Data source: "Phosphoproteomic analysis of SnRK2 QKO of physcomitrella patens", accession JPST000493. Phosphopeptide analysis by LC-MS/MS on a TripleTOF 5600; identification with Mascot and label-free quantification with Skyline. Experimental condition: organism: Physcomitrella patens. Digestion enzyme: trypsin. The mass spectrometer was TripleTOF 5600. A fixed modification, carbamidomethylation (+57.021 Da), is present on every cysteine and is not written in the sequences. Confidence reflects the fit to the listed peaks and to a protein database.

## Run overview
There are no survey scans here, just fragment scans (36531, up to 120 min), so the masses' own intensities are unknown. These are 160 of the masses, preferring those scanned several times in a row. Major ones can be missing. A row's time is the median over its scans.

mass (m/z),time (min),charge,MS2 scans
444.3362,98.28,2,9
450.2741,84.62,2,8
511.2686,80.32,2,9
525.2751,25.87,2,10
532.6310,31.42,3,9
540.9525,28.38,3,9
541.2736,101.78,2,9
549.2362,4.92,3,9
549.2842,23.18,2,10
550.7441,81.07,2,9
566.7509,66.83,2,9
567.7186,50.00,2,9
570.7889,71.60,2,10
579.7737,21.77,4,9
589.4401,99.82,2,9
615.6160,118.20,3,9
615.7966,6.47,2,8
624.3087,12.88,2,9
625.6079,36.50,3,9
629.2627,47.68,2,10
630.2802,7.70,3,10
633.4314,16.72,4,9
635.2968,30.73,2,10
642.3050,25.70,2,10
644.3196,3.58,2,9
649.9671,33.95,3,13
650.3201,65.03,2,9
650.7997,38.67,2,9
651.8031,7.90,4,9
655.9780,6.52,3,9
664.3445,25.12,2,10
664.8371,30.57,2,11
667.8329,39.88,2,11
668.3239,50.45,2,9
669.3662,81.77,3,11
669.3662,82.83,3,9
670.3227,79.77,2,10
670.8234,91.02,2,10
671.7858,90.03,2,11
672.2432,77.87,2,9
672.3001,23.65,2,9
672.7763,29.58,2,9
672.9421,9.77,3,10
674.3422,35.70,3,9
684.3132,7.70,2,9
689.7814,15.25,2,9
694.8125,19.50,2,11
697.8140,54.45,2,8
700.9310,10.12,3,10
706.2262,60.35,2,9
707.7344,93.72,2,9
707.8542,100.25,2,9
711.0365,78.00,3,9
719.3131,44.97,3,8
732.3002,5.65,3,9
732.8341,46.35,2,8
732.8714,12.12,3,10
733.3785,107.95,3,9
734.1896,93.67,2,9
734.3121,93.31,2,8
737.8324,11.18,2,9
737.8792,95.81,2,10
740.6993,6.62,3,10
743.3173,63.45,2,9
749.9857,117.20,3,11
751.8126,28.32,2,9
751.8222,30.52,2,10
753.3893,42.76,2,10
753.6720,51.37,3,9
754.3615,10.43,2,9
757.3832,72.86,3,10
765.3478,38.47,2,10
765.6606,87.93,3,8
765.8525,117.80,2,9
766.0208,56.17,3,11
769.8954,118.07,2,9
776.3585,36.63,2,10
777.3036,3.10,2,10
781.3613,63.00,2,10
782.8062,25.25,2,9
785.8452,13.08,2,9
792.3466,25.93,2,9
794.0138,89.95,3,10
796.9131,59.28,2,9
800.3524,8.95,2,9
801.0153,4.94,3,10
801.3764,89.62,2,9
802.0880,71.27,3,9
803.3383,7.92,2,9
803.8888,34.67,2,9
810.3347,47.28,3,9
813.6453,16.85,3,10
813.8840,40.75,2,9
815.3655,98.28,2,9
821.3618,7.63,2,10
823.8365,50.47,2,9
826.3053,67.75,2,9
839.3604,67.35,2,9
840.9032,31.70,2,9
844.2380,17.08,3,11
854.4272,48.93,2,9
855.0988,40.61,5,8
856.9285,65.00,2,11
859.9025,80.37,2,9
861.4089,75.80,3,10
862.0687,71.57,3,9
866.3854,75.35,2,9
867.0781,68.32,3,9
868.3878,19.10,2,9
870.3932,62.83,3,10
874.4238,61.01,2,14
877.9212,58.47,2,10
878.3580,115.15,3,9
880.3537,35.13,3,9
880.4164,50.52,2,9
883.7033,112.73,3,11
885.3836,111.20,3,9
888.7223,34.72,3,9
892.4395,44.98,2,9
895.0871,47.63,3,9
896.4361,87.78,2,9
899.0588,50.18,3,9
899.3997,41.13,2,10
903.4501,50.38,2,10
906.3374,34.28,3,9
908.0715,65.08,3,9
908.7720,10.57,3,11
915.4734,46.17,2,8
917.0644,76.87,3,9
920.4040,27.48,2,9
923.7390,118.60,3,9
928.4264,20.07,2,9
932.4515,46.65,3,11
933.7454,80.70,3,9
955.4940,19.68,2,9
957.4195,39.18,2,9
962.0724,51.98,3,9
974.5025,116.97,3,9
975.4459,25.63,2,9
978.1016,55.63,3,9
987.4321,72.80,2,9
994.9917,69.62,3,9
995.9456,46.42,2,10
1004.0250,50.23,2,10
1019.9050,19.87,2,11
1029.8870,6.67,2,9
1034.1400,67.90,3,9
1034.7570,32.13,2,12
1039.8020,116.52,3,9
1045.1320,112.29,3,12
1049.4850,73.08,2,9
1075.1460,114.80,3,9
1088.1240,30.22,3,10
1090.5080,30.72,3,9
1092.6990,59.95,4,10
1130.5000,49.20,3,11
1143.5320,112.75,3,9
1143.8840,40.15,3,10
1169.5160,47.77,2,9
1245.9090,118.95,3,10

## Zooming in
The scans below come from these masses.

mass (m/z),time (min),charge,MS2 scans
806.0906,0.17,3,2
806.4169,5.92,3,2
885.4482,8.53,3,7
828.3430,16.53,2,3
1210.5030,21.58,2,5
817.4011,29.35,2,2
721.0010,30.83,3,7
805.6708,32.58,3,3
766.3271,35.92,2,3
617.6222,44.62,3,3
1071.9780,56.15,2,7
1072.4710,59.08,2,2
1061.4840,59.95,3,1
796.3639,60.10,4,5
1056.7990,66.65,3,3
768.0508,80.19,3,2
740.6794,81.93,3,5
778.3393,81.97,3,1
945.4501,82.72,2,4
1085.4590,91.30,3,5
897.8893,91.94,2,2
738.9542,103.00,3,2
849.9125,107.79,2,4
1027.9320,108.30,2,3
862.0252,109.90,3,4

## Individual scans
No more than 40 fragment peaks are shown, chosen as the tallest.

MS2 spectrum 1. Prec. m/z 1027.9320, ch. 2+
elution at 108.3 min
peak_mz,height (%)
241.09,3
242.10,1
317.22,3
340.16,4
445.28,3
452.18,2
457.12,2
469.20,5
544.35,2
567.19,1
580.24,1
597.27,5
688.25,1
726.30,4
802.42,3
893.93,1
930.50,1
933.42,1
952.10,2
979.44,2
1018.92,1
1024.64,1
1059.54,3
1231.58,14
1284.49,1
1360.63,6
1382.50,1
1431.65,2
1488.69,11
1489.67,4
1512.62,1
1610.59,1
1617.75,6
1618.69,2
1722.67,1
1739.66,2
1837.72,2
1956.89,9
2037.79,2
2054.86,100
First choice: NGS(ph)VEGAEGDEQEEVQVAK
How sure: 99%
Runners-up: n/a
Assigned peaks: 317.22 y3, 445.28 y4, 544.35 y5, 802.42 y7, 930.50 y8, 1059.54 y9, 1231.58 y11, 1360.63 y12, 1431.65 y13, 1488.69 y14, 1617.75 y15, 1382.50 b13, 1610.59 b15, 1837.72 b17, 241.09 b3-H3PO4, 340.16 b4-H3PO4, 469.20 b5-H3PO4, 597.27 b7-H3PO4, 726.30 b8-H3PO4, 1284.49 b13-H3PO4, 1512.62 b15-H3PO4, 1018.92 precursor-H2O^2, 2054.86 precursor

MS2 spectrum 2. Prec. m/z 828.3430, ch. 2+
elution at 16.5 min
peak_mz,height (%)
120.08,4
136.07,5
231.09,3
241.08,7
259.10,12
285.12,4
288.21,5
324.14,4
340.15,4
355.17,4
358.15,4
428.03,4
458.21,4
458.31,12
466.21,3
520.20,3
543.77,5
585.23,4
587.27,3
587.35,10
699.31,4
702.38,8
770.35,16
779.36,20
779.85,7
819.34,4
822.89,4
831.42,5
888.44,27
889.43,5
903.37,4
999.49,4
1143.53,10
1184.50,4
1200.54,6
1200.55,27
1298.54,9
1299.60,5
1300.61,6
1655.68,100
First choice: EEVGGS(ph)EGEDEGLLR
How sure: 99%
Runners-up: n/a
Assigned peaks: 288.21 y2, 458.31 y4, 587.35 y5, 702.38 y6, 831.42 y7, 888.44 y8, 1184.50 y10, 1298.54 y12, 699.31 y13^2, 999.49 y9-H2O, 1143.53 y11-H3PO4, 1200.55 y12-H3PO4, 1299.60 y13-H3PO4, 241.08 b2-H2O, 340.15 b3-H2O, 779.36 precursor-H3PO4^2, 819.34 precursor-H2O^2, 1655.68 precursor, 1300.61 y13-H3PO4 13C

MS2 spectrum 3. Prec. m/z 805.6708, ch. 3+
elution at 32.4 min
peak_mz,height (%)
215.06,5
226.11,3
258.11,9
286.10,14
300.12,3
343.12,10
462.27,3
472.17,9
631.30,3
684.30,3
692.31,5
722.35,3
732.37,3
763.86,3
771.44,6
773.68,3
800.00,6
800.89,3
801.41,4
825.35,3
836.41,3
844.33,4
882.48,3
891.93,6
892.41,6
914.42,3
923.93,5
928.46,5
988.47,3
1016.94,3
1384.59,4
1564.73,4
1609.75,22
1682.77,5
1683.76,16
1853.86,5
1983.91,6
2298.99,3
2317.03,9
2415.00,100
First choice: (ac)-GDAGEY(ph)SSGPDRHELEASLM(ox)R
How sure: 50%
Runners-up: (ac)-GDAGEYSS(ph)GPDRHELEASLM(ox)R [20%]; (ac)-GDAGEYS(ph)SGPDRHELEASLM(ox)R [20%]
Same sequence; the site is what is uncertain.
Assigned peaks (top candidate): 722.35 y6, 763.86 y13^2, 215.06 b2, 286.10 b3, 343.12 b4, 472.17 b5, 1682.77 y15-H2O, 1683.76 y15-NH3, 258.11 a3, 800.00 precursor-NH3^3

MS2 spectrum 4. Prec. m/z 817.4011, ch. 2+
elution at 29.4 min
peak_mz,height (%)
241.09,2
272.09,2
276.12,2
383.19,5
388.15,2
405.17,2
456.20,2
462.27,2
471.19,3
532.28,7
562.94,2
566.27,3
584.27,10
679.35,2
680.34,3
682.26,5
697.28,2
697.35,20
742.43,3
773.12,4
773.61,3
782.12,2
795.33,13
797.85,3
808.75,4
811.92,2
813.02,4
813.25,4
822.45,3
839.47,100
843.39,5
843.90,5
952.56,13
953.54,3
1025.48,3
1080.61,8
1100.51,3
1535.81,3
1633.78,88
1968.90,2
First choice: LDSS(ph)AQLPPISQAAR
How sure: 50%
Runners-up: LDS(ph)SAQLPPISQAAR [40%]
Same sequence; the site is what is uncertain.
Assigned peaks (top candidate): 532.28 y5, 742.43 y7, 839.47 y8, 952.56 y9, 1080.61 y10, 795.33 b7, 822.45 y8-NH3, 456.20 b5-H3PO4, 584.27 b6-H3PO4, 697.35 b7-H3PO4

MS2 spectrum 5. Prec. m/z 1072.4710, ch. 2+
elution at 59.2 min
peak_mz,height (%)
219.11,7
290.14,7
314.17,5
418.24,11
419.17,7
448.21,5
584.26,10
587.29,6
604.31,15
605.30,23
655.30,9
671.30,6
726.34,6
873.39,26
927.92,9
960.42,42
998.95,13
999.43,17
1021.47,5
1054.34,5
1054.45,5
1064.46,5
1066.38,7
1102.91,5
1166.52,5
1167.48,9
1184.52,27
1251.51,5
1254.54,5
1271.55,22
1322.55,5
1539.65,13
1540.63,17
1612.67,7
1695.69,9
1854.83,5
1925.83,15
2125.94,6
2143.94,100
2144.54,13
First choice: VNYAGVSTN(deam)NYSPDELEAAE
How sure: 50%
Runners-up: VNYAGVSTNN(deam)YSPDELEAAE [30%]; VN(deam)YAGVSTNNYSPDELEAAE [5%]
Same sequence; the site is what is uncertain.
Assigned peaks (top candidate): 290.14 y3, 419.17 y4, 873.39 y8, 960.42 y9, 1540.63 y14, 448.21 b4, 604.31 b6, 1021.47 b10, 1184.52 b11, 1271.55 b12, 1612.67 b15, 1854.83 b17, 1925.83 b18, 587.29 b6-NH3, 1166.52 b11-H2O, 1167.48 b11-NH3, 1254.54 b12-NH3, 314.17 internal-LEA, 584.26 internal-PDELE, 655.30 internal-PDELEA

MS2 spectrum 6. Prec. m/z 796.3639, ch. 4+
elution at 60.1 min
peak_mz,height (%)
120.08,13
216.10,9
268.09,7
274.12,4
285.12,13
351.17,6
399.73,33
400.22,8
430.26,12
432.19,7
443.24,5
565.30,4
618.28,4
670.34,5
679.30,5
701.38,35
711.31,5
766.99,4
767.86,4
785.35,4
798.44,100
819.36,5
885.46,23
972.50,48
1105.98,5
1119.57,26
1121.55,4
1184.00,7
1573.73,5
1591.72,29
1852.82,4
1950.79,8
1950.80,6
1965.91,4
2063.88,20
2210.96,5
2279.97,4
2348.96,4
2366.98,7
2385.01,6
First choice: SQS(ph)FGGGGGGATVHSHAFNNLFSSPPSSPVSK
How sure: 60%
Runners-up: SQSFGGGGGGATVHS(ph)HAFNNLFSSPPSSPVSK [10%]; S(ph)QSFGGGGGGATVHSHAFNNLFSSPPSSPVSK [10%]; SQSFGGGGGGAT(ph)VHSHAFNNLFSSPPSSPVSK [5%]
Same sequence; the site is what is uncertain.
Assigned peaks (top candidate): 430.26 y4, 701.38 y7, 798.44 y8, 399.73 y8^2, 885.46 y9, 443.24 y9^2, 972.50 y10, 1119.57 y11, 216.10 b2, 1950.79 b20, 2063.88 b21, 2210.96 b22, 1105.98 b22^2, 2385.01 b24, 285.12 b3-H3PO4, 432.19 b4-H3PO4, 1852.82 b20-H3PO4, 1965.91 b21-H3PO4, 2279.97 b23-H2O, 2366.98 b24-H2O, 1184.00 b24-H2O^2, 1591.72 precursor^2, 565.30 internal-PPSSPV, 120.08 Imm-F

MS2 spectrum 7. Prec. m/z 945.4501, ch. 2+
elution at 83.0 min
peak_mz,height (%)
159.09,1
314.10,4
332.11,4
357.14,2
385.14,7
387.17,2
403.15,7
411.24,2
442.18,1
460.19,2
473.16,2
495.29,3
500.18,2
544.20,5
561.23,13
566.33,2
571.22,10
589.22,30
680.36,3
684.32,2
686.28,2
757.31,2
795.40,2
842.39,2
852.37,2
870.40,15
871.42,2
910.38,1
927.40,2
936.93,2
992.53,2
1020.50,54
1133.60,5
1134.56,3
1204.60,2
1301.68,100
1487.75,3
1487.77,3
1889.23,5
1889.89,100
First choice: ESDAWPALPQDAYGLEK
How sure: 99%
Runners-up: n/a
Assigned peaks: 680.36 y6, 795.40 y7, 1020.50 y9, 1133.60 y10, 1204.60 y11, 1301.68 y12, 1487.75 y13, 332.11 b3, 403.15 b4, 589.22 b5, 686.28 b6, 757.31 b7, 870.40 b8, 314.10 b3-H2O, 385.14 b4-H2O, 571.22 b5-H2O, 852.37 b8-H2O, 561.23 a5, 936.93 precursor-NH3^2, 1889.89 precursor, 159.09 Imm-W

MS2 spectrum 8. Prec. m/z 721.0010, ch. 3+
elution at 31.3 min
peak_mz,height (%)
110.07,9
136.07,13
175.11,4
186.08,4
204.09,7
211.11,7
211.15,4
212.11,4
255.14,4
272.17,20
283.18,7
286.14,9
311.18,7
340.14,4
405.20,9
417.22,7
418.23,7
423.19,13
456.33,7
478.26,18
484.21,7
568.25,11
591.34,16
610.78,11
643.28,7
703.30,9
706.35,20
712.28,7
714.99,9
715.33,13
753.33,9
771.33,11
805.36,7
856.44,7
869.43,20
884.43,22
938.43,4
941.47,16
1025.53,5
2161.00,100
First choice: EGVHYGAGIGPGVYDIHS(ph)PR
How sure: 99%
Runners-up: n/a
Assigned peaks: 272.17 y2, 484.21 y7^2, 610.78 y10^2, 938.43 y17^2, 286.14 b3, 423.19 b4, 212.11 b4^2, 643.28 b6, 771.33 b8, 884.43 b9, 255.14 y2-NH3, 478.26 y4-H3PO4, 591.34 y5-H3PO4, 706.35 y6-H3PO4, 869.43 y7-H3PO4, 1025.53 y9-H3PO4, 568.25 b5-H2O, 753.33 b8-H2O, 714.99 precursor-H2O^3, 715.33 precursor-NH3^3, 110.07 Imm-H

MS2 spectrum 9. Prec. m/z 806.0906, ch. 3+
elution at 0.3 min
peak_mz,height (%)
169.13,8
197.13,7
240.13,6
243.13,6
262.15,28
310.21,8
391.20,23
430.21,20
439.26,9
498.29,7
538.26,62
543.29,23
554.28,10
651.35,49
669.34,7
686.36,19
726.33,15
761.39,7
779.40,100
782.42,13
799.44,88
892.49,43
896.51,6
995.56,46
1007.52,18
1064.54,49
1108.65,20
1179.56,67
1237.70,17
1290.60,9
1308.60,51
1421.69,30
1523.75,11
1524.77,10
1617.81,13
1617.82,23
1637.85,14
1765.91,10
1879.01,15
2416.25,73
First choice: KQPFGQIPVLEDGDIQIFESR
How sure: 99%
Runners-up: n/a
Assigned peaks: 262.15 y2, 391.20 y3, 538.26 y4, 651.35 y5, 779.40 y6, 892.49 y7, 1007.52 y8, 1064.54 y9, 1179.56 y10, 1308.60 y11, 1421.69 y12, 1617.81 y14, 686.36 b6, 799.44 b7, 896.51 b8, 995.56 b9, 498.29 b9^2, 1108.65 b10, 1237.70 b11, 1524.77 b14, 1637.85 b15, 1765.91 b16, 1879.01 b17, 761.39 y6-H2O, 1290.60 y11-H2O, 240.13 b2-NH3, 669.34 b6-NH3, 782.42 b7-NH3, 2416.25 precursor, 169.13 internal-PV-CO, 197.13 internal-PV, 243.13 internal-LE, 310.21 internal-IPV, 430.21 internal-QPFG, 439.26 internal-PVLE, 543.29 internal-PFGQI, 554.28 internal-PVLED

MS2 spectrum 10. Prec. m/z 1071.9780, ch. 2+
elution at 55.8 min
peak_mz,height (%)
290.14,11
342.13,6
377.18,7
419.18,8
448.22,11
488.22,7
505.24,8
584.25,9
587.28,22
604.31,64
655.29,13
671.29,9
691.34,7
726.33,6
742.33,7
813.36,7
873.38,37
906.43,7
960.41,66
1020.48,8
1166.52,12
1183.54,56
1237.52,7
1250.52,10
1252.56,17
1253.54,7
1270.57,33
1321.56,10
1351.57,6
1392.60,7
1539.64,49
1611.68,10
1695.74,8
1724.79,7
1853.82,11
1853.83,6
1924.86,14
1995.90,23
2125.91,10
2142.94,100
First choice: VNYAGVSTNNYSPDELEAAE
How sure: 99%
Runners-up: n/a
Assigned peaks: 290.14 y3, 419.18 y4, 873.38 y8, 960.41 y9, 1237.52 y11, 1351.57 y12, 1539.64 y14, 1695.74 y16, 377.18 b3, 448.22 b4, 505.24 b5, 604.31 b6, 691.34 b7, 906.43 b9, 1020.48 b10, 1183.54 b11, 1270.57 b12, 1611.68 b15, 1724.79 b16, 1853.82 b17, 1924.86 b18, 1995.90 b19, 488.22 b5-NH3, 587.28 b6-NH3, 1166.52 b11-NH3, 1252.56 b12-H2O, 1253.54 b12-NH3, 2142.94 precursor, 584.25 internal-PDELE, 655.29 internal-PDELEA

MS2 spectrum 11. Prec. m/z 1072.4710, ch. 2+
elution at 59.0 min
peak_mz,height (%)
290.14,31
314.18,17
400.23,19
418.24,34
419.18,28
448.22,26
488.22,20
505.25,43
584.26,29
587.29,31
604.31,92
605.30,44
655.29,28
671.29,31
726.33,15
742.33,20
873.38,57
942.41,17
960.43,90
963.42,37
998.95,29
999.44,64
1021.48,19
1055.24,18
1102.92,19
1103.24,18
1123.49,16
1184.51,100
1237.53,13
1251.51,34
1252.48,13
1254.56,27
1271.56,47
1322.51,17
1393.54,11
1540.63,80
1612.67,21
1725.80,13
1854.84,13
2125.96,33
Compared with scan 10, this peptide measures about 0.99 Da heavier. Recurring here: that scan's b4, b5, b6, y3, y4, y8, y9 and y11. Moved by the same mass: that scan's b11 to 1184.51, b12 to 1271.56, b15 to 1612.67, b17 to 1854.84, y14 to 1540.63.
First choice: VNYAGVSTN(deam)NYSPDELEAAE
How sure: 90%
Runners-up: VNYAGVSTNN(deam)YSPDELEAAE [5%]
Same sequence; the site is what is uncertain.
Assigned peaks (top candidate): 290.14 y3, 419.18 y4, 873.38 y8, 960.43 y9, 1123.49 y10, 1237.53 y11, 1540.63 y14, 448.22 b4, 505.25 b5, 604.31 b6, 1184.51 b11, 1271.56 b12, 1612.67 b15, 1854.84 b17, 942.41 y9-H2O, 488.22 b5-NH3, 587.29 b6-NH3, 584.26 internal-PDELE, 655.29 internal-PDELEA

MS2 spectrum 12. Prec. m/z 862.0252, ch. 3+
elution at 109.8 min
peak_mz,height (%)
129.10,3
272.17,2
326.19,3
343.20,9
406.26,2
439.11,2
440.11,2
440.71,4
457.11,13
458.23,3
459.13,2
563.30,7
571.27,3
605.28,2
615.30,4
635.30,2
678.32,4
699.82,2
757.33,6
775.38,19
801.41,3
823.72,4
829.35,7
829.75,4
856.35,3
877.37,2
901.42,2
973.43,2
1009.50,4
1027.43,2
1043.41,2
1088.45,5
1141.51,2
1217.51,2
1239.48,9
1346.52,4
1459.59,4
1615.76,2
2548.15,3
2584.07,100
First choice: KEEIDQHM(ox)IEEDS(ph)EPDGYPAR
How sure: 99%
Runners-up: n/a
Assigned peaks: 343.20 y3, 563.30 y5, 678.32 y6, 775.38 y7, 615.30 b5, 440.71 b7^2, 1027.43 b8, 635.30 b10^2, 699.82 b11^2, 757.33 b12^2, 973.43 y9-H3PO4, 1088.45 y10-H3PO4, 1217.51 y11-H3PO4, 829.35 precursor-H3PO4^3, 856.35 precursor-NH3^3, 2584.07 precursor

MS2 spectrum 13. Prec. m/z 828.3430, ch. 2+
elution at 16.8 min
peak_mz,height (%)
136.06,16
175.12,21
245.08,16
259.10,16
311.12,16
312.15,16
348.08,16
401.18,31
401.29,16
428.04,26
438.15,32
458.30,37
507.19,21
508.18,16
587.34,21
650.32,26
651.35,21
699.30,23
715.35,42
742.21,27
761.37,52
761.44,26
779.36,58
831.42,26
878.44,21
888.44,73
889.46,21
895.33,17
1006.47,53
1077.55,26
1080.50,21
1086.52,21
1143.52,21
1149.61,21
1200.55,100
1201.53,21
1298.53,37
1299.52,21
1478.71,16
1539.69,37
The same precursor as scan 2 and at about the same time. Shared peaks include that scan's y4, y5, y7, y8, y12 and y13^2.
First choice: EEVGGS(ph)EGEDEGLLR
How sure: 99%
Runners-up: n/a
Assigned peaks: 175.12 y1, 401.29 y3, 458.30 y4, 587.34 y5, 831.42 y7, 888.44 y8, 1298.53 y12, 699.30 y13^2, 1086.52 y10-H3PO4, 1143.52 y11-H3PO4, 1200.55 y12-H3PO4, 650.32 y13-H3PO4^2, 779.36 precursor-H3PO4^2, 245.08 internal-ED

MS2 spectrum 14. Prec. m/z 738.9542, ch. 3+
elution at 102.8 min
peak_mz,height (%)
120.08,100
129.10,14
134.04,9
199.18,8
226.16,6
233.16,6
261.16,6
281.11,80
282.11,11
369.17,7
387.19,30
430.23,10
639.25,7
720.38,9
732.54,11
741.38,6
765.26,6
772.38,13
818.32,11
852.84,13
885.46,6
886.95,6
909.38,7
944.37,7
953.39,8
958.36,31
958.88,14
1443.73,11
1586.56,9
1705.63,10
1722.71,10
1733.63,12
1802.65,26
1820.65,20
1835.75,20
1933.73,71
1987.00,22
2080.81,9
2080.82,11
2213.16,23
First choice: none found
Some peaks fit a peptide that may have been co-isolated: LIDVSNKPQWFLDINPEGK, 3+, precursor 738.39. Ions: 430.23 y4, 772.38 y7, 885.46 y8, 1443.73 y12, 1987.00 y17

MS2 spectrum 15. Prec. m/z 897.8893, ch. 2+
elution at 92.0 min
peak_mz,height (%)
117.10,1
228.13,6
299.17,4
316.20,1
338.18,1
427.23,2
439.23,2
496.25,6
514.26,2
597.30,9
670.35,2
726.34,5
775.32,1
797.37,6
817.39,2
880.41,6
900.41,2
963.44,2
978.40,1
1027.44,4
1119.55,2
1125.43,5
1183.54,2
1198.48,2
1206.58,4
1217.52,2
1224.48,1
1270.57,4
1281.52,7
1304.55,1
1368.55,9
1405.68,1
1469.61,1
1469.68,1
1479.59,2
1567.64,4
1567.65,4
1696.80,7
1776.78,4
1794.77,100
First choice: VQAQSGVM(ox)T(ph)AETGTYR
How sure: 99%
Runners-up: n/a
Assigned peaks: 338.18 y2, 439.23 y3, 496.25 y4, 597.30 y5, 726.34 y6, 797.37 y7, 978.40 y8, 1125.43 y9, 1224.48 y10, 1281.52 y11, 1368.55 y12, 1567.65 y14, 228.13 b2, 299.17 b3, 427.23 b4, 514.26 b5, 670.35 b7, 817.39 b8, 1198.48 b11, 880.41 y8-H3PO4, 1027.44 y9-H3PO4, 1183.54 y11-H3PO4, 1217.52 y11-CH4SO, 1270.57 y12-H3PO4, 1304.55 y12-CH4SO, 1479.59 y13-NH3, 1469.68 y14-H3PO4, 775.32 y14-H2O^2, 900.41 b9-H3PO4, 1794.77 precursor

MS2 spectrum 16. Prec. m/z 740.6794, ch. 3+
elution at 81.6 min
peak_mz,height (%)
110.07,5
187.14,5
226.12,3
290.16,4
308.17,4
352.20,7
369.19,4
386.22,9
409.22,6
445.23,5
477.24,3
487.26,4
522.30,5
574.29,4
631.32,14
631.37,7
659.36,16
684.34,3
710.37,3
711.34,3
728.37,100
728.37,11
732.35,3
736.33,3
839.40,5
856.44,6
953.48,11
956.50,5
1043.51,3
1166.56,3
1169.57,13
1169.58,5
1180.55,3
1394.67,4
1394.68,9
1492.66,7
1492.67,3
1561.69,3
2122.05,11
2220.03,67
First choice: TLHGLHPAESGS(ph)PQPGSTPNR
How sure: 90%
Runners-up: TLHGLHPAES(ph)GSPQPGSTPNR [10%]
Same sequence; the site is what is uncertain.
Assigned peaks (top candidate): 386.22 y3, 487.26 y4, 574.29 y5, 631.32 y6, 728.37 y7, 856.44 y8, 953.48 y9, 477.24 y9^2, 1561.69 y15, 352.20 b3, 409.22 b4, 522.30 b5, 659.36 b6, 956.50 b9, 1043.51 b10, 1492.66 b14, 369.19 y3-NH3, 710.37 y7-H2O, 711.34 y7-NH3, 839.40 y8-NH3, 1166.56 y12-H3PO4, 732.35 y15-H3PO4^2, 1169.57 b12-H3PO4, 1394.68 b14-H3PO4, 187.14 a2, 631.37 a6, 2220.03 precursor, 308.17 internal-LHG, 110.07 Imm-H

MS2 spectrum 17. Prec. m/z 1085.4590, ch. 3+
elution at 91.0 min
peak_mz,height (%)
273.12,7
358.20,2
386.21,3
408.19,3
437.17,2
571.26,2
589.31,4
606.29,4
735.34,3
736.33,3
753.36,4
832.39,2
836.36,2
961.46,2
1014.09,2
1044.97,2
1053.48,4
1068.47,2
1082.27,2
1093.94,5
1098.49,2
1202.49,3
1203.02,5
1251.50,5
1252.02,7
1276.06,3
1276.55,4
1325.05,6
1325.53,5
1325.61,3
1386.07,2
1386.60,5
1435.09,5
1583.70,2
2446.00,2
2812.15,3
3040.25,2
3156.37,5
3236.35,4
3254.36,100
First choice: SQGLGYFGGSNPFEAATM(ox)GS(ph)THEQDEEALK
How sure: 55%
Runners-up: SQGLGYFGGSNPFEAATM(ox)GST(ph)HEQDEEALK [25%]; SQGLGYFGGSNPFEAAT(ph)M(ox)GSTHEQDEEALK [10%]
Same sequence; the site is what is uncertain.
Assigned peaks (top candidate): 589.31 y5, 961.46 y8, 1098.49 y9, 1093.94 y19^2, 1251.50 y23^2, 1325.05 y24^2, 2812.15 y25, 1435.09 y26^2, 273.12 b3, 386.21 b4, 606.29 b6, 753.36 b7, 1068.47 b11, 1583.70 b16, 408.19 y7-NH3^2, 1325.61 y12-H3PO4, 1044.97 y19-H3PO4^2, 1276.06 y24-H3PO4^2, 1386.07 y26-H3PO4^2, 735.34 b7-H2O, 736.33 b7-NH3, 3254.36 precursor

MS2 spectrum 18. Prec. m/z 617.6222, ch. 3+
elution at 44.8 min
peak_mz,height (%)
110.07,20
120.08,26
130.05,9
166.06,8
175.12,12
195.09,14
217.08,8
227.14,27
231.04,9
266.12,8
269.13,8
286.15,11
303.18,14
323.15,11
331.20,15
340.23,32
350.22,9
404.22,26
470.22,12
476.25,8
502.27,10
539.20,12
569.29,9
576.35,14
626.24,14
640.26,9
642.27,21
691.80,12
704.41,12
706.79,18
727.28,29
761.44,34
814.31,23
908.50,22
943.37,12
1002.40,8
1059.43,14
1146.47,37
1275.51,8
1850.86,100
First choice: not identified

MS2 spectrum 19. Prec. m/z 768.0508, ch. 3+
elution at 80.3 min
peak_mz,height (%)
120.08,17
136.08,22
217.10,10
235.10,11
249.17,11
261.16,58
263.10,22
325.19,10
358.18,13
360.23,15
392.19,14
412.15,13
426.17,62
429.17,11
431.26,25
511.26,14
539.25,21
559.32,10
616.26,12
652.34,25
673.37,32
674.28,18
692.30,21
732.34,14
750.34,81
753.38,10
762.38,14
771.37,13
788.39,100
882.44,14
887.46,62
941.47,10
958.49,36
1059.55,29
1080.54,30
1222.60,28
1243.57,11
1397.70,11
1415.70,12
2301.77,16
First choice: FDYILTQQAYTAVDNGAAVNK
How sure: 99%
Runners-up: n/a
Assigned peaks: 261.16 y2, 360.23 y3, 431.26 y4, 559.32 y6, 673.37 y7, 788.39 y8, 887.46 y9, 958.49 y10, 1059.55 y11, 1222.60 y12, 882.44 y17^2, 263.10 b2, 426.17 b3, 539.25 b4, 652.34 b5, 753.38 b6, 1080.54 b9, 1415.70 b12, 771.37 y8-NH3, 941.47 y10-NH3, 235.10 a2, 762.38 precursor-NH3^3, 358.18 internal-TQQ, 120.08 Imm-F, 136.08 Imm-Y

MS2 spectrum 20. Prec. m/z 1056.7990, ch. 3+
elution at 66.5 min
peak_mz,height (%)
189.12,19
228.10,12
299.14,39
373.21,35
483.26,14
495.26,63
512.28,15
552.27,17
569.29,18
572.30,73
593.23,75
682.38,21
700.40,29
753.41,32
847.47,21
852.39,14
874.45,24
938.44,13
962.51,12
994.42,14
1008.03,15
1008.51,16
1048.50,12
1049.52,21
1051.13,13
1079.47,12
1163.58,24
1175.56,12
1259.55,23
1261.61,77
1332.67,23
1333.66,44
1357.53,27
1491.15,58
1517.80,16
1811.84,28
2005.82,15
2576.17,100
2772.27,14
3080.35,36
First choice: TGS(ph)APVGPDSSTGYSLNGNYNSDFKPSAGAVA
How sure: 65%
Runners-up: T(ph)GSAPVGPDSSTGYSLNGNYNSDFKPSAGAVA [20%]
Same sequence; the site is what is uncertain.
Assigned peaks (top candidate): 189.12 y2, 572.30 y7, 700.40 y8, 847.47 y9, 962.51 y10, 1049.52 y11, 1163.58 y12, 1811.84 y18, 2576.17 y26, 2772.27 y28, 593.23 b6, 1357.53 b14, 2005.82 b20, 682.38 y8-H2O, 228.10 b3-H3PO4, 299.14 b4-H3PO4, 495.26 b6-H3PO4, 552.27 b7-H3PO4, 1259.55 b14-H3PO4, 1051.13 precursor-NH3^3, 483.26 internal-PSAGAV

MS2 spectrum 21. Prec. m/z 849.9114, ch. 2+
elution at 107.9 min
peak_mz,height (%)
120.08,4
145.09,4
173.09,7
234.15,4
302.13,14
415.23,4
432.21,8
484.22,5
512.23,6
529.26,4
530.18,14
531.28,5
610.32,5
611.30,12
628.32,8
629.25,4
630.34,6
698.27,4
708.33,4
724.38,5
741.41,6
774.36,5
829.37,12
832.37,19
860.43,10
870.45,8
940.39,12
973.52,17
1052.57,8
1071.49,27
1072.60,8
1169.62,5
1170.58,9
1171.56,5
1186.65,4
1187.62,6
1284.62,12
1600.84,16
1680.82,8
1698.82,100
First choice: TAELNVLETVVS(ph)ESK
How sure: 70%
Runners-up: TAELNVLETVVSES(ph)K [30%]
Same sequence; the site is what is uncertain.
Assigned peaks (top candidate): 234.15 y2, 530.18 y4, 629.25 y5, 829.37 y7, 1071.49 y9, 1170.58 y10, 1284.62 y11, 173.09 b2, 302.13 b3, 415.23 b4, 529.26 b5, 628.32 b6, 741.41 b7, 870.45 b8, 1169.62 b11, 432.21 y4-H3PO4, 531.28 y5-H3PO4, 630.34 y6-H3PO4, 860.43 y8-H3PO4, 940.39 y8-H2O, 973.52 y9-H3PO4, 1072.60 y10-H3PO4, 1186.65 y11-H3PO4, 512.23 b5-NH3, 610.32 b6-H2O, 611.30 b6-NH3, 724.38 b7-NH3, 1052.57 b10-H2O, 1698.82 precursor

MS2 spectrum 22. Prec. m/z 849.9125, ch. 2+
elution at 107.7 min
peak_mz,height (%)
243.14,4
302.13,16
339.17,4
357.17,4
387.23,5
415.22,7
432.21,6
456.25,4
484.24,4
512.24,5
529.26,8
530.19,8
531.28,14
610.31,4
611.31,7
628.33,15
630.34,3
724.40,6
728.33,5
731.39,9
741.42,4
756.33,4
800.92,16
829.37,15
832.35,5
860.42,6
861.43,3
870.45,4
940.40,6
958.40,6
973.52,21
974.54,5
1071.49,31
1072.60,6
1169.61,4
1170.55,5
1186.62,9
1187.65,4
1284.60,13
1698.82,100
First choice: TAELNVLETVVSES(ph)K
How sure: 55%
Runners-up: TAELNVLETVVS(ph)ESK [45%]
Same sequence; the site is what is uncertain.
Assigned peaks (top candidate): 530.19 y4, 728.33 y6, 829.37 y7, 958.40 y8, 1071.49 y9, 1284.60 y11, 302.13 b3, 415.22 b4, 529.26 b5, 628.33 b6, 741.42 b7, 870.45 b8, 432.21 y4-H3PO4, 531.28 y5-H3PO4, 630.34 y6-H3PO4, 731.39 y7-H3PO4, 940.40 y8-H2O, 973.52 y9-H3PO4, 1072.60 y10-H3PO4, 1186.62 y11-H3PO4, 512.24 b5-NH3, 610.31 b6-H2O, 611.31 b6-NH3, 387.23 a4, 800.92 precursor-H3PO4^2, 1698.82 precursor, 357.17 internal-ELN, 456.25 internal-ELNV

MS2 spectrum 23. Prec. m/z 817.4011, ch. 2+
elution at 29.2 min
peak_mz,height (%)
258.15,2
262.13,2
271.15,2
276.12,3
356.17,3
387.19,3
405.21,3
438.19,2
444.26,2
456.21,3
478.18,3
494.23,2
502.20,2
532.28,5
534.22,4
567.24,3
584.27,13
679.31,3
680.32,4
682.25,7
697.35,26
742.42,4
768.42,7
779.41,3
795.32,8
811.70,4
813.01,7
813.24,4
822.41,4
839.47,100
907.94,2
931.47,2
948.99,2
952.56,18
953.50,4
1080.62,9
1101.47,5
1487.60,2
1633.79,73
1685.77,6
First choice: LDSS(ph)AQLPPISQAAR
How sure: 45%
Runners-up: LDS(ph)SAQLPPISQAAR [40%]
Same sequence; the site is what is uncertain.
Assigned peaks (top candidate): 532.28 y5, 742.42 y7, 839.47 y8, 952.56 y9, 1080.62 y10, 682.25 b6, 795.32 b7, 456.21 b5-H3PO4, 584.27 b6-H3PO4, 697.35 b7-H3PO4, 768.42 precursor-H3PO4^2, 1633.79 precursor

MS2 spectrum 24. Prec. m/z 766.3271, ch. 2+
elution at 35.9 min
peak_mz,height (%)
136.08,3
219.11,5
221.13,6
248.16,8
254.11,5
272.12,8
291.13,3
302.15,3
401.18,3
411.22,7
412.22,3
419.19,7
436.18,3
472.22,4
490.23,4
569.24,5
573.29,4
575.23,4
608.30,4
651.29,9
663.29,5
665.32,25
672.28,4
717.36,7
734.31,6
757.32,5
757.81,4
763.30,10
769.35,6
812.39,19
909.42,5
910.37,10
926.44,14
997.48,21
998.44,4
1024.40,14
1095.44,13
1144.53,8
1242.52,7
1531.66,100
First choice: TSTFANFGS(ph)GAYTK
How sure: 99%
Runners-up: n/a
Assigned peaks: 248.16 y2, 411.22 y3, 763.30 y7, 910.37 y8, 1024.40 y9, 1095.44 y10, 1242.52 y11, 672.28 y12^2, 769.35 b7, 608.30 y6-H3PO4, 665.32 y7-H3PO4, 812.39 y8-H3PO4, 926.44 y9-H3PO4, 997.48 y10-H3PO4, 1144.53 y11-H3PO4, 663.29 y12-H2O^2, 272.12 b3-H2O, 419.19 b4-H2O, 490.23 b5-H2O, 757.32 precursor-H2O^2, 757.81 precursor-NH3^2, 219.11 internal-FA

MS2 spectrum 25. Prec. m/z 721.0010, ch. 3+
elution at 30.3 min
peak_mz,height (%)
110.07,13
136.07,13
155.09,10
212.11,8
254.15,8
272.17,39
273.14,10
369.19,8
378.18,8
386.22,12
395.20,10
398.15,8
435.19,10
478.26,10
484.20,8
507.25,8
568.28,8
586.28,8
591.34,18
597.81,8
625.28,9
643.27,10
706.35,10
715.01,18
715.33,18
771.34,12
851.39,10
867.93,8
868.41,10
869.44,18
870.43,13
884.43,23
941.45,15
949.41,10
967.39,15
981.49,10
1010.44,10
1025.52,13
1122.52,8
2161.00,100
The same precursor as scan 8. Recurring here: scan 8's b4^2, b6, b8, b9, y2 and y7^2.
First choice: EGVHYGAGIGPGVYDIHS(ph)PR
How sure: 99%
Runners-up: n/a
Assigned peaks: 272.17 y2, 967.39 y7, 484.20 y7^2, 212.11 b4^2, 643.27 b6, 771.34 b8, 884.43 b9, 941.45 b10, 597.81 b13^2, 591.34 y5-H3PO4, 706.35 y6-H3PO4, 869.44 y7-H3PO4, 949.41 y7-H2O, 1025.52 y9-H3PO4, 625.28 b6-H2O, 715.01 precursor-H2O^3, 715.33 precursor-NH3^3, 254.15 internal-PGV, 435.19 internal-GVYD, 110.07 Imm-H, 136.07 Imm-Y

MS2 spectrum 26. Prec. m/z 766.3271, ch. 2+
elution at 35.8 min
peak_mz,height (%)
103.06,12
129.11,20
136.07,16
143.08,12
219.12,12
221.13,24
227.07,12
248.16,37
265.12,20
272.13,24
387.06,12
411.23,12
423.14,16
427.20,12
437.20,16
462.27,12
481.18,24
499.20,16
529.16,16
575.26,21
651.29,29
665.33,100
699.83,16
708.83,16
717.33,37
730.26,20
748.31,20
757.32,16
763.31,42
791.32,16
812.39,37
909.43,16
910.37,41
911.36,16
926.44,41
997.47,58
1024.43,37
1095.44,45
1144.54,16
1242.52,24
Same precursor as scan 24 and at about the same time. Recurring here: that scan's y2, y3, y7, y8, y10 and y11.
First choice: TSTFANFGS(ph)GAYTK
How sure: 98%
Runners-up: n/a
Assigned peaks: 248.16 y2, 411.23 y3, 763.31 y7, 910.37 y8, 1024.43 y9, 1095.44 y10, 1242.52 y11, 437.20 b4, 665.33 y7-H3PO4, 812.39 y8-H3PO4, 926.44 y9-H3PO4, 997.47 y10-H3PO4, 1144.54 y11-H3PO4, 272.13 b3-H2O, 717.33 precursor-H3PO4^2, 757.32 precursor-H2O^2, 265.12 internal-YT

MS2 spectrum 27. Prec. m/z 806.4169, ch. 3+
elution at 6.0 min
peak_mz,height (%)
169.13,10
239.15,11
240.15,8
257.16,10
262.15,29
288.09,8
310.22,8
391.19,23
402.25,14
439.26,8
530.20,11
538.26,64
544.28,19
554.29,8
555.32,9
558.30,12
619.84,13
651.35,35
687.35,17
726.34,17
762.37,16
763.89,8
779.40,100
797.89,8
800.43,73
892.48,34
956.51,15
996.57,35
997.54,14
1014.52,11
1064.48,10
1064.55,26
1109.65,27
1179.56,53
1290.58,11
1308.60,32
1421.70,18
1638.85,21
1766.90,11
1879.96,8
Compared with scan 9, this peptide measures about 0.98 Da heavier. Shared peaks include scan 9's y4, y5, y6, y7, y9, y10, y11 and y12. Moved by the same mass: scan 9's b6 to 687.35, b7 to 800.43, b9 to 996.57, b10 to 1109.65, b15 to 1638.85.
First choice: KQPFGQ(deam)IPVLEDGDIQIFESR
How sure: 95%
Runners-up: n/a
Assigned peaks: 262.15 y2, 391.19 y3, 538.26 y4, 651.35 y5, 779.40 y6, 892.48 y7, 1064.55 y9, 1179.56 y10, 1308.60 y11, 1421.70 y12, 257.16 b2, 558.30 b5, 687.35 b6, 800.43 b7, 996.57 b9, 1109.65 b10, 555.32 b10^2, 619.84 b11^2, 1638.85 b15, 1766.90 b16, 1879.96 b17, 762.37 y6-NH3, 1290.58 y11-H2O, 239.15 b2-H2O, 310.22 internal-IPV, 439.26 internal-Q(deam)IPV, 544.28 internal-PFGQ(deam)I, 554.29 internal-PVLED

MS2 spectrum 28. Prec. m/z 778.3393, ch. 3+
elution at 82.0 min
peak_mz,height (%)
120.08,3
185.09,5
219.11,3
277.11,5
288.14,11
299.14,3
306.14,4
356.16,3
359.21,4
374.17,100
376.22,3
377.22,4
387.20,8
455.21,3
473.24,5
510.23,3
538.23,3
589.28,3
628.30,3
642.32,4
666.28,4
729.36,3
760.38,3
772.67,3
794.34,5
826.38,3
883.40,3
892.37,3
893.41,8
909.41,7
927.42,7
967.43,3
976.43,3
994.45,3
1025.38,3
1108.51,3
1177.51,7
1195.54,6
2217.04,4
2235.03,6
First choice: LDDGHQQVTGGSITS(ph)DHEAGTK
How sure: 65%
Runners-up: LDDGHQQVTGGSIT(ph)SDHEAGTK [35%]
Same sequence; the site is what is uncertain.
Assigned peaks (top candidate): 376.22 y4, 642.32 y6, 1025.38 y9, 538.23 b5, 666.28 b6, 794.34 b7, 893.41 b8, 994.45 b9, 1108.51 b11, 1195.54 b12, 826.38 y8-H3PO4, 927.42 y9-H3PO4, 976.43 b9-H2O, 1177.51 b12-H2O, 510.23 a5, 772.67 precursor-NH3^3

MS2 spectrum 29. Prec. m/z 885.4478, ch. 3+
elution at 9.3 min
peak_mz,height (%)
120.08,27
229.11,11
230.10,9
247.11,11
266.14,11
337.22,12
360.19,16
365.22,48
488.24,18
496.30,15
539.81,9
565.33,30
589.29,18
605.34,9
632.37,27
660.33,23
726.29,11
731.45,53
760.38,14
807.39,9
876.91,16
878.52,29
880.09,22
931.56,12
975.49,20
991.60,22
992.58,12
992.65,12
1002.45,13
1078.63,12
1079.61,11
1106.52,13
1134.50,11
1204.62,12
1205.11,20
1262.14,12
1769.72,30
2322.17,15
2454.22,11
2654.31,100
First choice: TVPPAVPGIVFLSGGQSEEEATQNLN
How sure: 90%
Runners-up: n/a
Assigned peaks: 360.19 y3, 488.24 y4, 589.29 y5, 660.33 y6, 1134.50 y10, 2454.22 y24, 565.33 b6, 931.56 b10, 1078.63 b11, 229.11 y2-NH3, 365.22 internal-VPPA, 120.08 Imm-F

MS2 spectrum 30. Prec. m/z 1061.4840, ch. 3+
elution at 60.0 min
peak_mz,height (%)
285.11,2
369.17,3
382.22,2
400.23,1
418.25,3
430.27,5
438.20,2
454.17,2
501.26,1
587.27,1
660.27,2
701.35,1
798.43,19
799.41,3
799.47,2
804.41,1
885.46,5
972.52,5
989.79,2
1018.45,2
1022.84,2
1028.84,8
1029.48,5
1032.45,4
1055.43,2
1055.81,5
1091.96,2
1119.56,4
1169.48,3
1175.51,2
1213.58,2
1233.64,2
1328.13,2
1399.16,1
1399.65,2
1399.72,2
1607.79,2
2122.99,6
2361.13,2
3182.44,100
First choice: S(ph)QSFGGGGGGATVHSHAFNNLFSSPPSSPVSK
How sure: 50%
Runners-up: SQS(ph)FGGGGGGATVHSHAFNNLFSSPPSSPVSK [20%]; SQSFGGGGGGATVHS(ph)HAFNNLFSSPPSSPVSK [10%]; SQSFGGGGGGAT(ph)VHSHAFNNLFSSPPSSPVSK [5%]
Same sequence; the site is what is uncertain.
Assigned peaks (top candidate): 430.27 y4, 798.43 y8, 885.46 y9, 972.52 y10, 1119.56 y11, 1607.79 y15, 804.41 y15^2, 1032.45 b21^2, 285.11 b3-H3PO4, 660.27 b8-H3PO4, 1028.84 precursor-H3PO4^3, 1055.81 precursor-NH3^3, 3182.44 precursor

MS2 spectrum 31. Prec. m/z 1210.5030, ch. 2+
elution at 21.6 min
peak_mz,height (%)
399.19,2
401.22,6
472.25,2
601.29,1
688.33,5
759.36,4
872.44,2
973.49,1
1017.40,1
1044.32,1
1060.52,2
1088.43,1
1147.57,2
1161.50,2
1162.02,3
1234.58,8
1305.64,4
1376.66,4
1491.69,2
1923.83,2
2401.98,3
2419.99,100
First choice: T(ph)DSLTDDTDAASSSTLASEAPER
How sure: 50%
Runners-up: TDS(ph)LTDDTDAASSSTLASEAPER [45%]
Same sequence; the site is what is uncertain.
Assigned peaks (top candidate): 401.22 y3, 472.25 y4, 601.29 y5, 688.33 y6, 759.36 y7, 872.44 y8, 973.49 y9, 1060.52 y10, 1147.57 y11, 1234.58 y12, 1305.64 y13, 1376.66 y14, 1491.69 y15, 1923.83 y19, 1044.32 b9, 399.19 b4-H3PO4, 1017.40 b10-H3PO4, 1088.43 b11-H3PO4, 1161.50 precursor-H3PO4^2, 2419.99 precursor

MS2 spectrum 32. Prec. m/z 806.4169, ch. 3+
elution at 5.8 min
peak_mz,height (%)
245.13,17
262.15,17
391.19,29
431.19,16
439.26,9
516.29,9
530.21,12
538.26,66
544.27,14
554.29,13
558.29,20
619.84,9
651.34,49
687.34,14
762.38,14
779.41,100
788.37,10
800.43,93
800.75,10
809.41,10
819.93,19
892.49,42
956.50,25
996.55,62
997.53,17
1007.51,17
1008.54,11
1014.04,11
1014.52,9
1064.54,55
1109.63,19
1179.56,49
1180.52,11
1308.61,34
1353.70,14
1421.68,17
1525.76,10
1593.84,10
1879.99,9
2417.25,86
The same precursor as scan 27 and at about the same time. Shared peaks include that scan's y4, y5, y6, y7, y9, y10, y11 and y12.
First choice: KQPFGQ(deam)IPVLEDGDIQIFESR
How sure: 60%
Runners-up: KQ(deam)PFGQIPVLEDGDIQIFESR [40%]
Same sequence; the site is what is uncertain.
Assigned peaks (top candidate): 262.15 y2, 391.19 y3, 538.26 y4, 651.34 y5, 779.41 y6, 892.49 y7, 1007.51 y8, 1064.54 y9, 1179.56 y10, 1308.61 y11, 1421.68 y12, 809.41 y14^2, 558.29 b5, 687.34 b6, 800.43 b7, 996.55 b9, 1109.63 b10, 619.84 b11^2, 1353.70 b12, 1525.76 b14, 819.93 b15^2, 1879.99 b17, 1014.04 b18^2, 762.38 y6-NH3, 800.75 precursor-NH3^3, 2417.25 precursor, 245.13 internal-PF, 431.19 internal-PFGQ(deam), 439.26 internal-Q(deam)IPV, 554.29 internal-PVLED

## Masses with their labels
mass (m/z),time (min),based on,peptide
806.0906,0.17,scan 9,KQPFGQIPVLEDGDIQIFESR
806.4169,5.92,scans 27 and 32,KQPFGQ(deam)IPVLEDGDIQIFESR
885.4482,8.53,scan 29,TVPPAVPGIVFLSGGQSEEEATQNLN
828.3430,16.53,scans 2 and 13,EEVGGS(ph)EGEDEGLLR
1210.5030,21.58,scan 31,T(ph)DSLTDDTDAASSSTLASEAPER (site uncertain)
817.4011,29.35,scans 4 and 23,LDSS(ph)AQLPPISQAAR (site uncertain)
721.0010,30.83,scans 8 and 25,EGVHYGAGIGPGVYDIHS(ph)PR
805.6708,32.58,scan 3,(ac)-GDAGEY(ph)SSGPDRHELEASLM(ox)R (site uncertain)
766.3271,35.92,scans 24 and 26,TSTFANFGS(ph)GAYTK
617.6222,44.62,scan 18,unassigned
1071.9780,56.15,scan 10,VNYAGVSTNNYSPDELEAAE
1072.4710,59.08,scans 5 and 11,VNYAGVSTN(deam)NYSPDELEAAE (site uncertain)
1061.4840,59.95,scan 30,S(ph)QSFGGGGGGATVHSHAFNNLFSSPPSSPVSK (site uncertain)
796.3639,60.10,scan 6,SQS(ph)FGGGGGGATVHSHAFNNLFSSPPSSPVSK (site uncertain)
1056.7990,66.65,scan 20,TGS(ph)APVGPDSSTGYSLNGNYNSDFKPSAGAVA (site uncertain)
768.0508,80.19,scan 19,FDYILTQQAYTAVDNGAAVNK
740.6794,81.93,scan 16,TLHGLHPAESGS(ph)PQPGSTPNR (site uncertain)
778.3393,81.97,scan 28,LDDGHQQVTGGSITS(ph)DHEAGTK (site uncertain)
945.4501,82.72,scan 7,ESDAWPALPQDAYGLEK
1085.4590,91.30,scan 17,SQGLGYFGGSNPFEAATM(ox)GS(ph)THEQDEEALK (site uncertain)
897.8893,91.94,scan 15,VQAQSGVM(ox)T(ph)AETGTYR
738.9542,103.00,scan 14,unassigned
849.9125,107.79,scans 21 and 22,TAELNVLETVVS(ph)ESK (site uncertain)
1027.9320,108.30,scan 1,NGS(ph)VEGAEGDEQEEVQVAK
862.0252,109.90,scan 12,KEEIDQHM(ox)IEEDS(ph)EPDGYPAR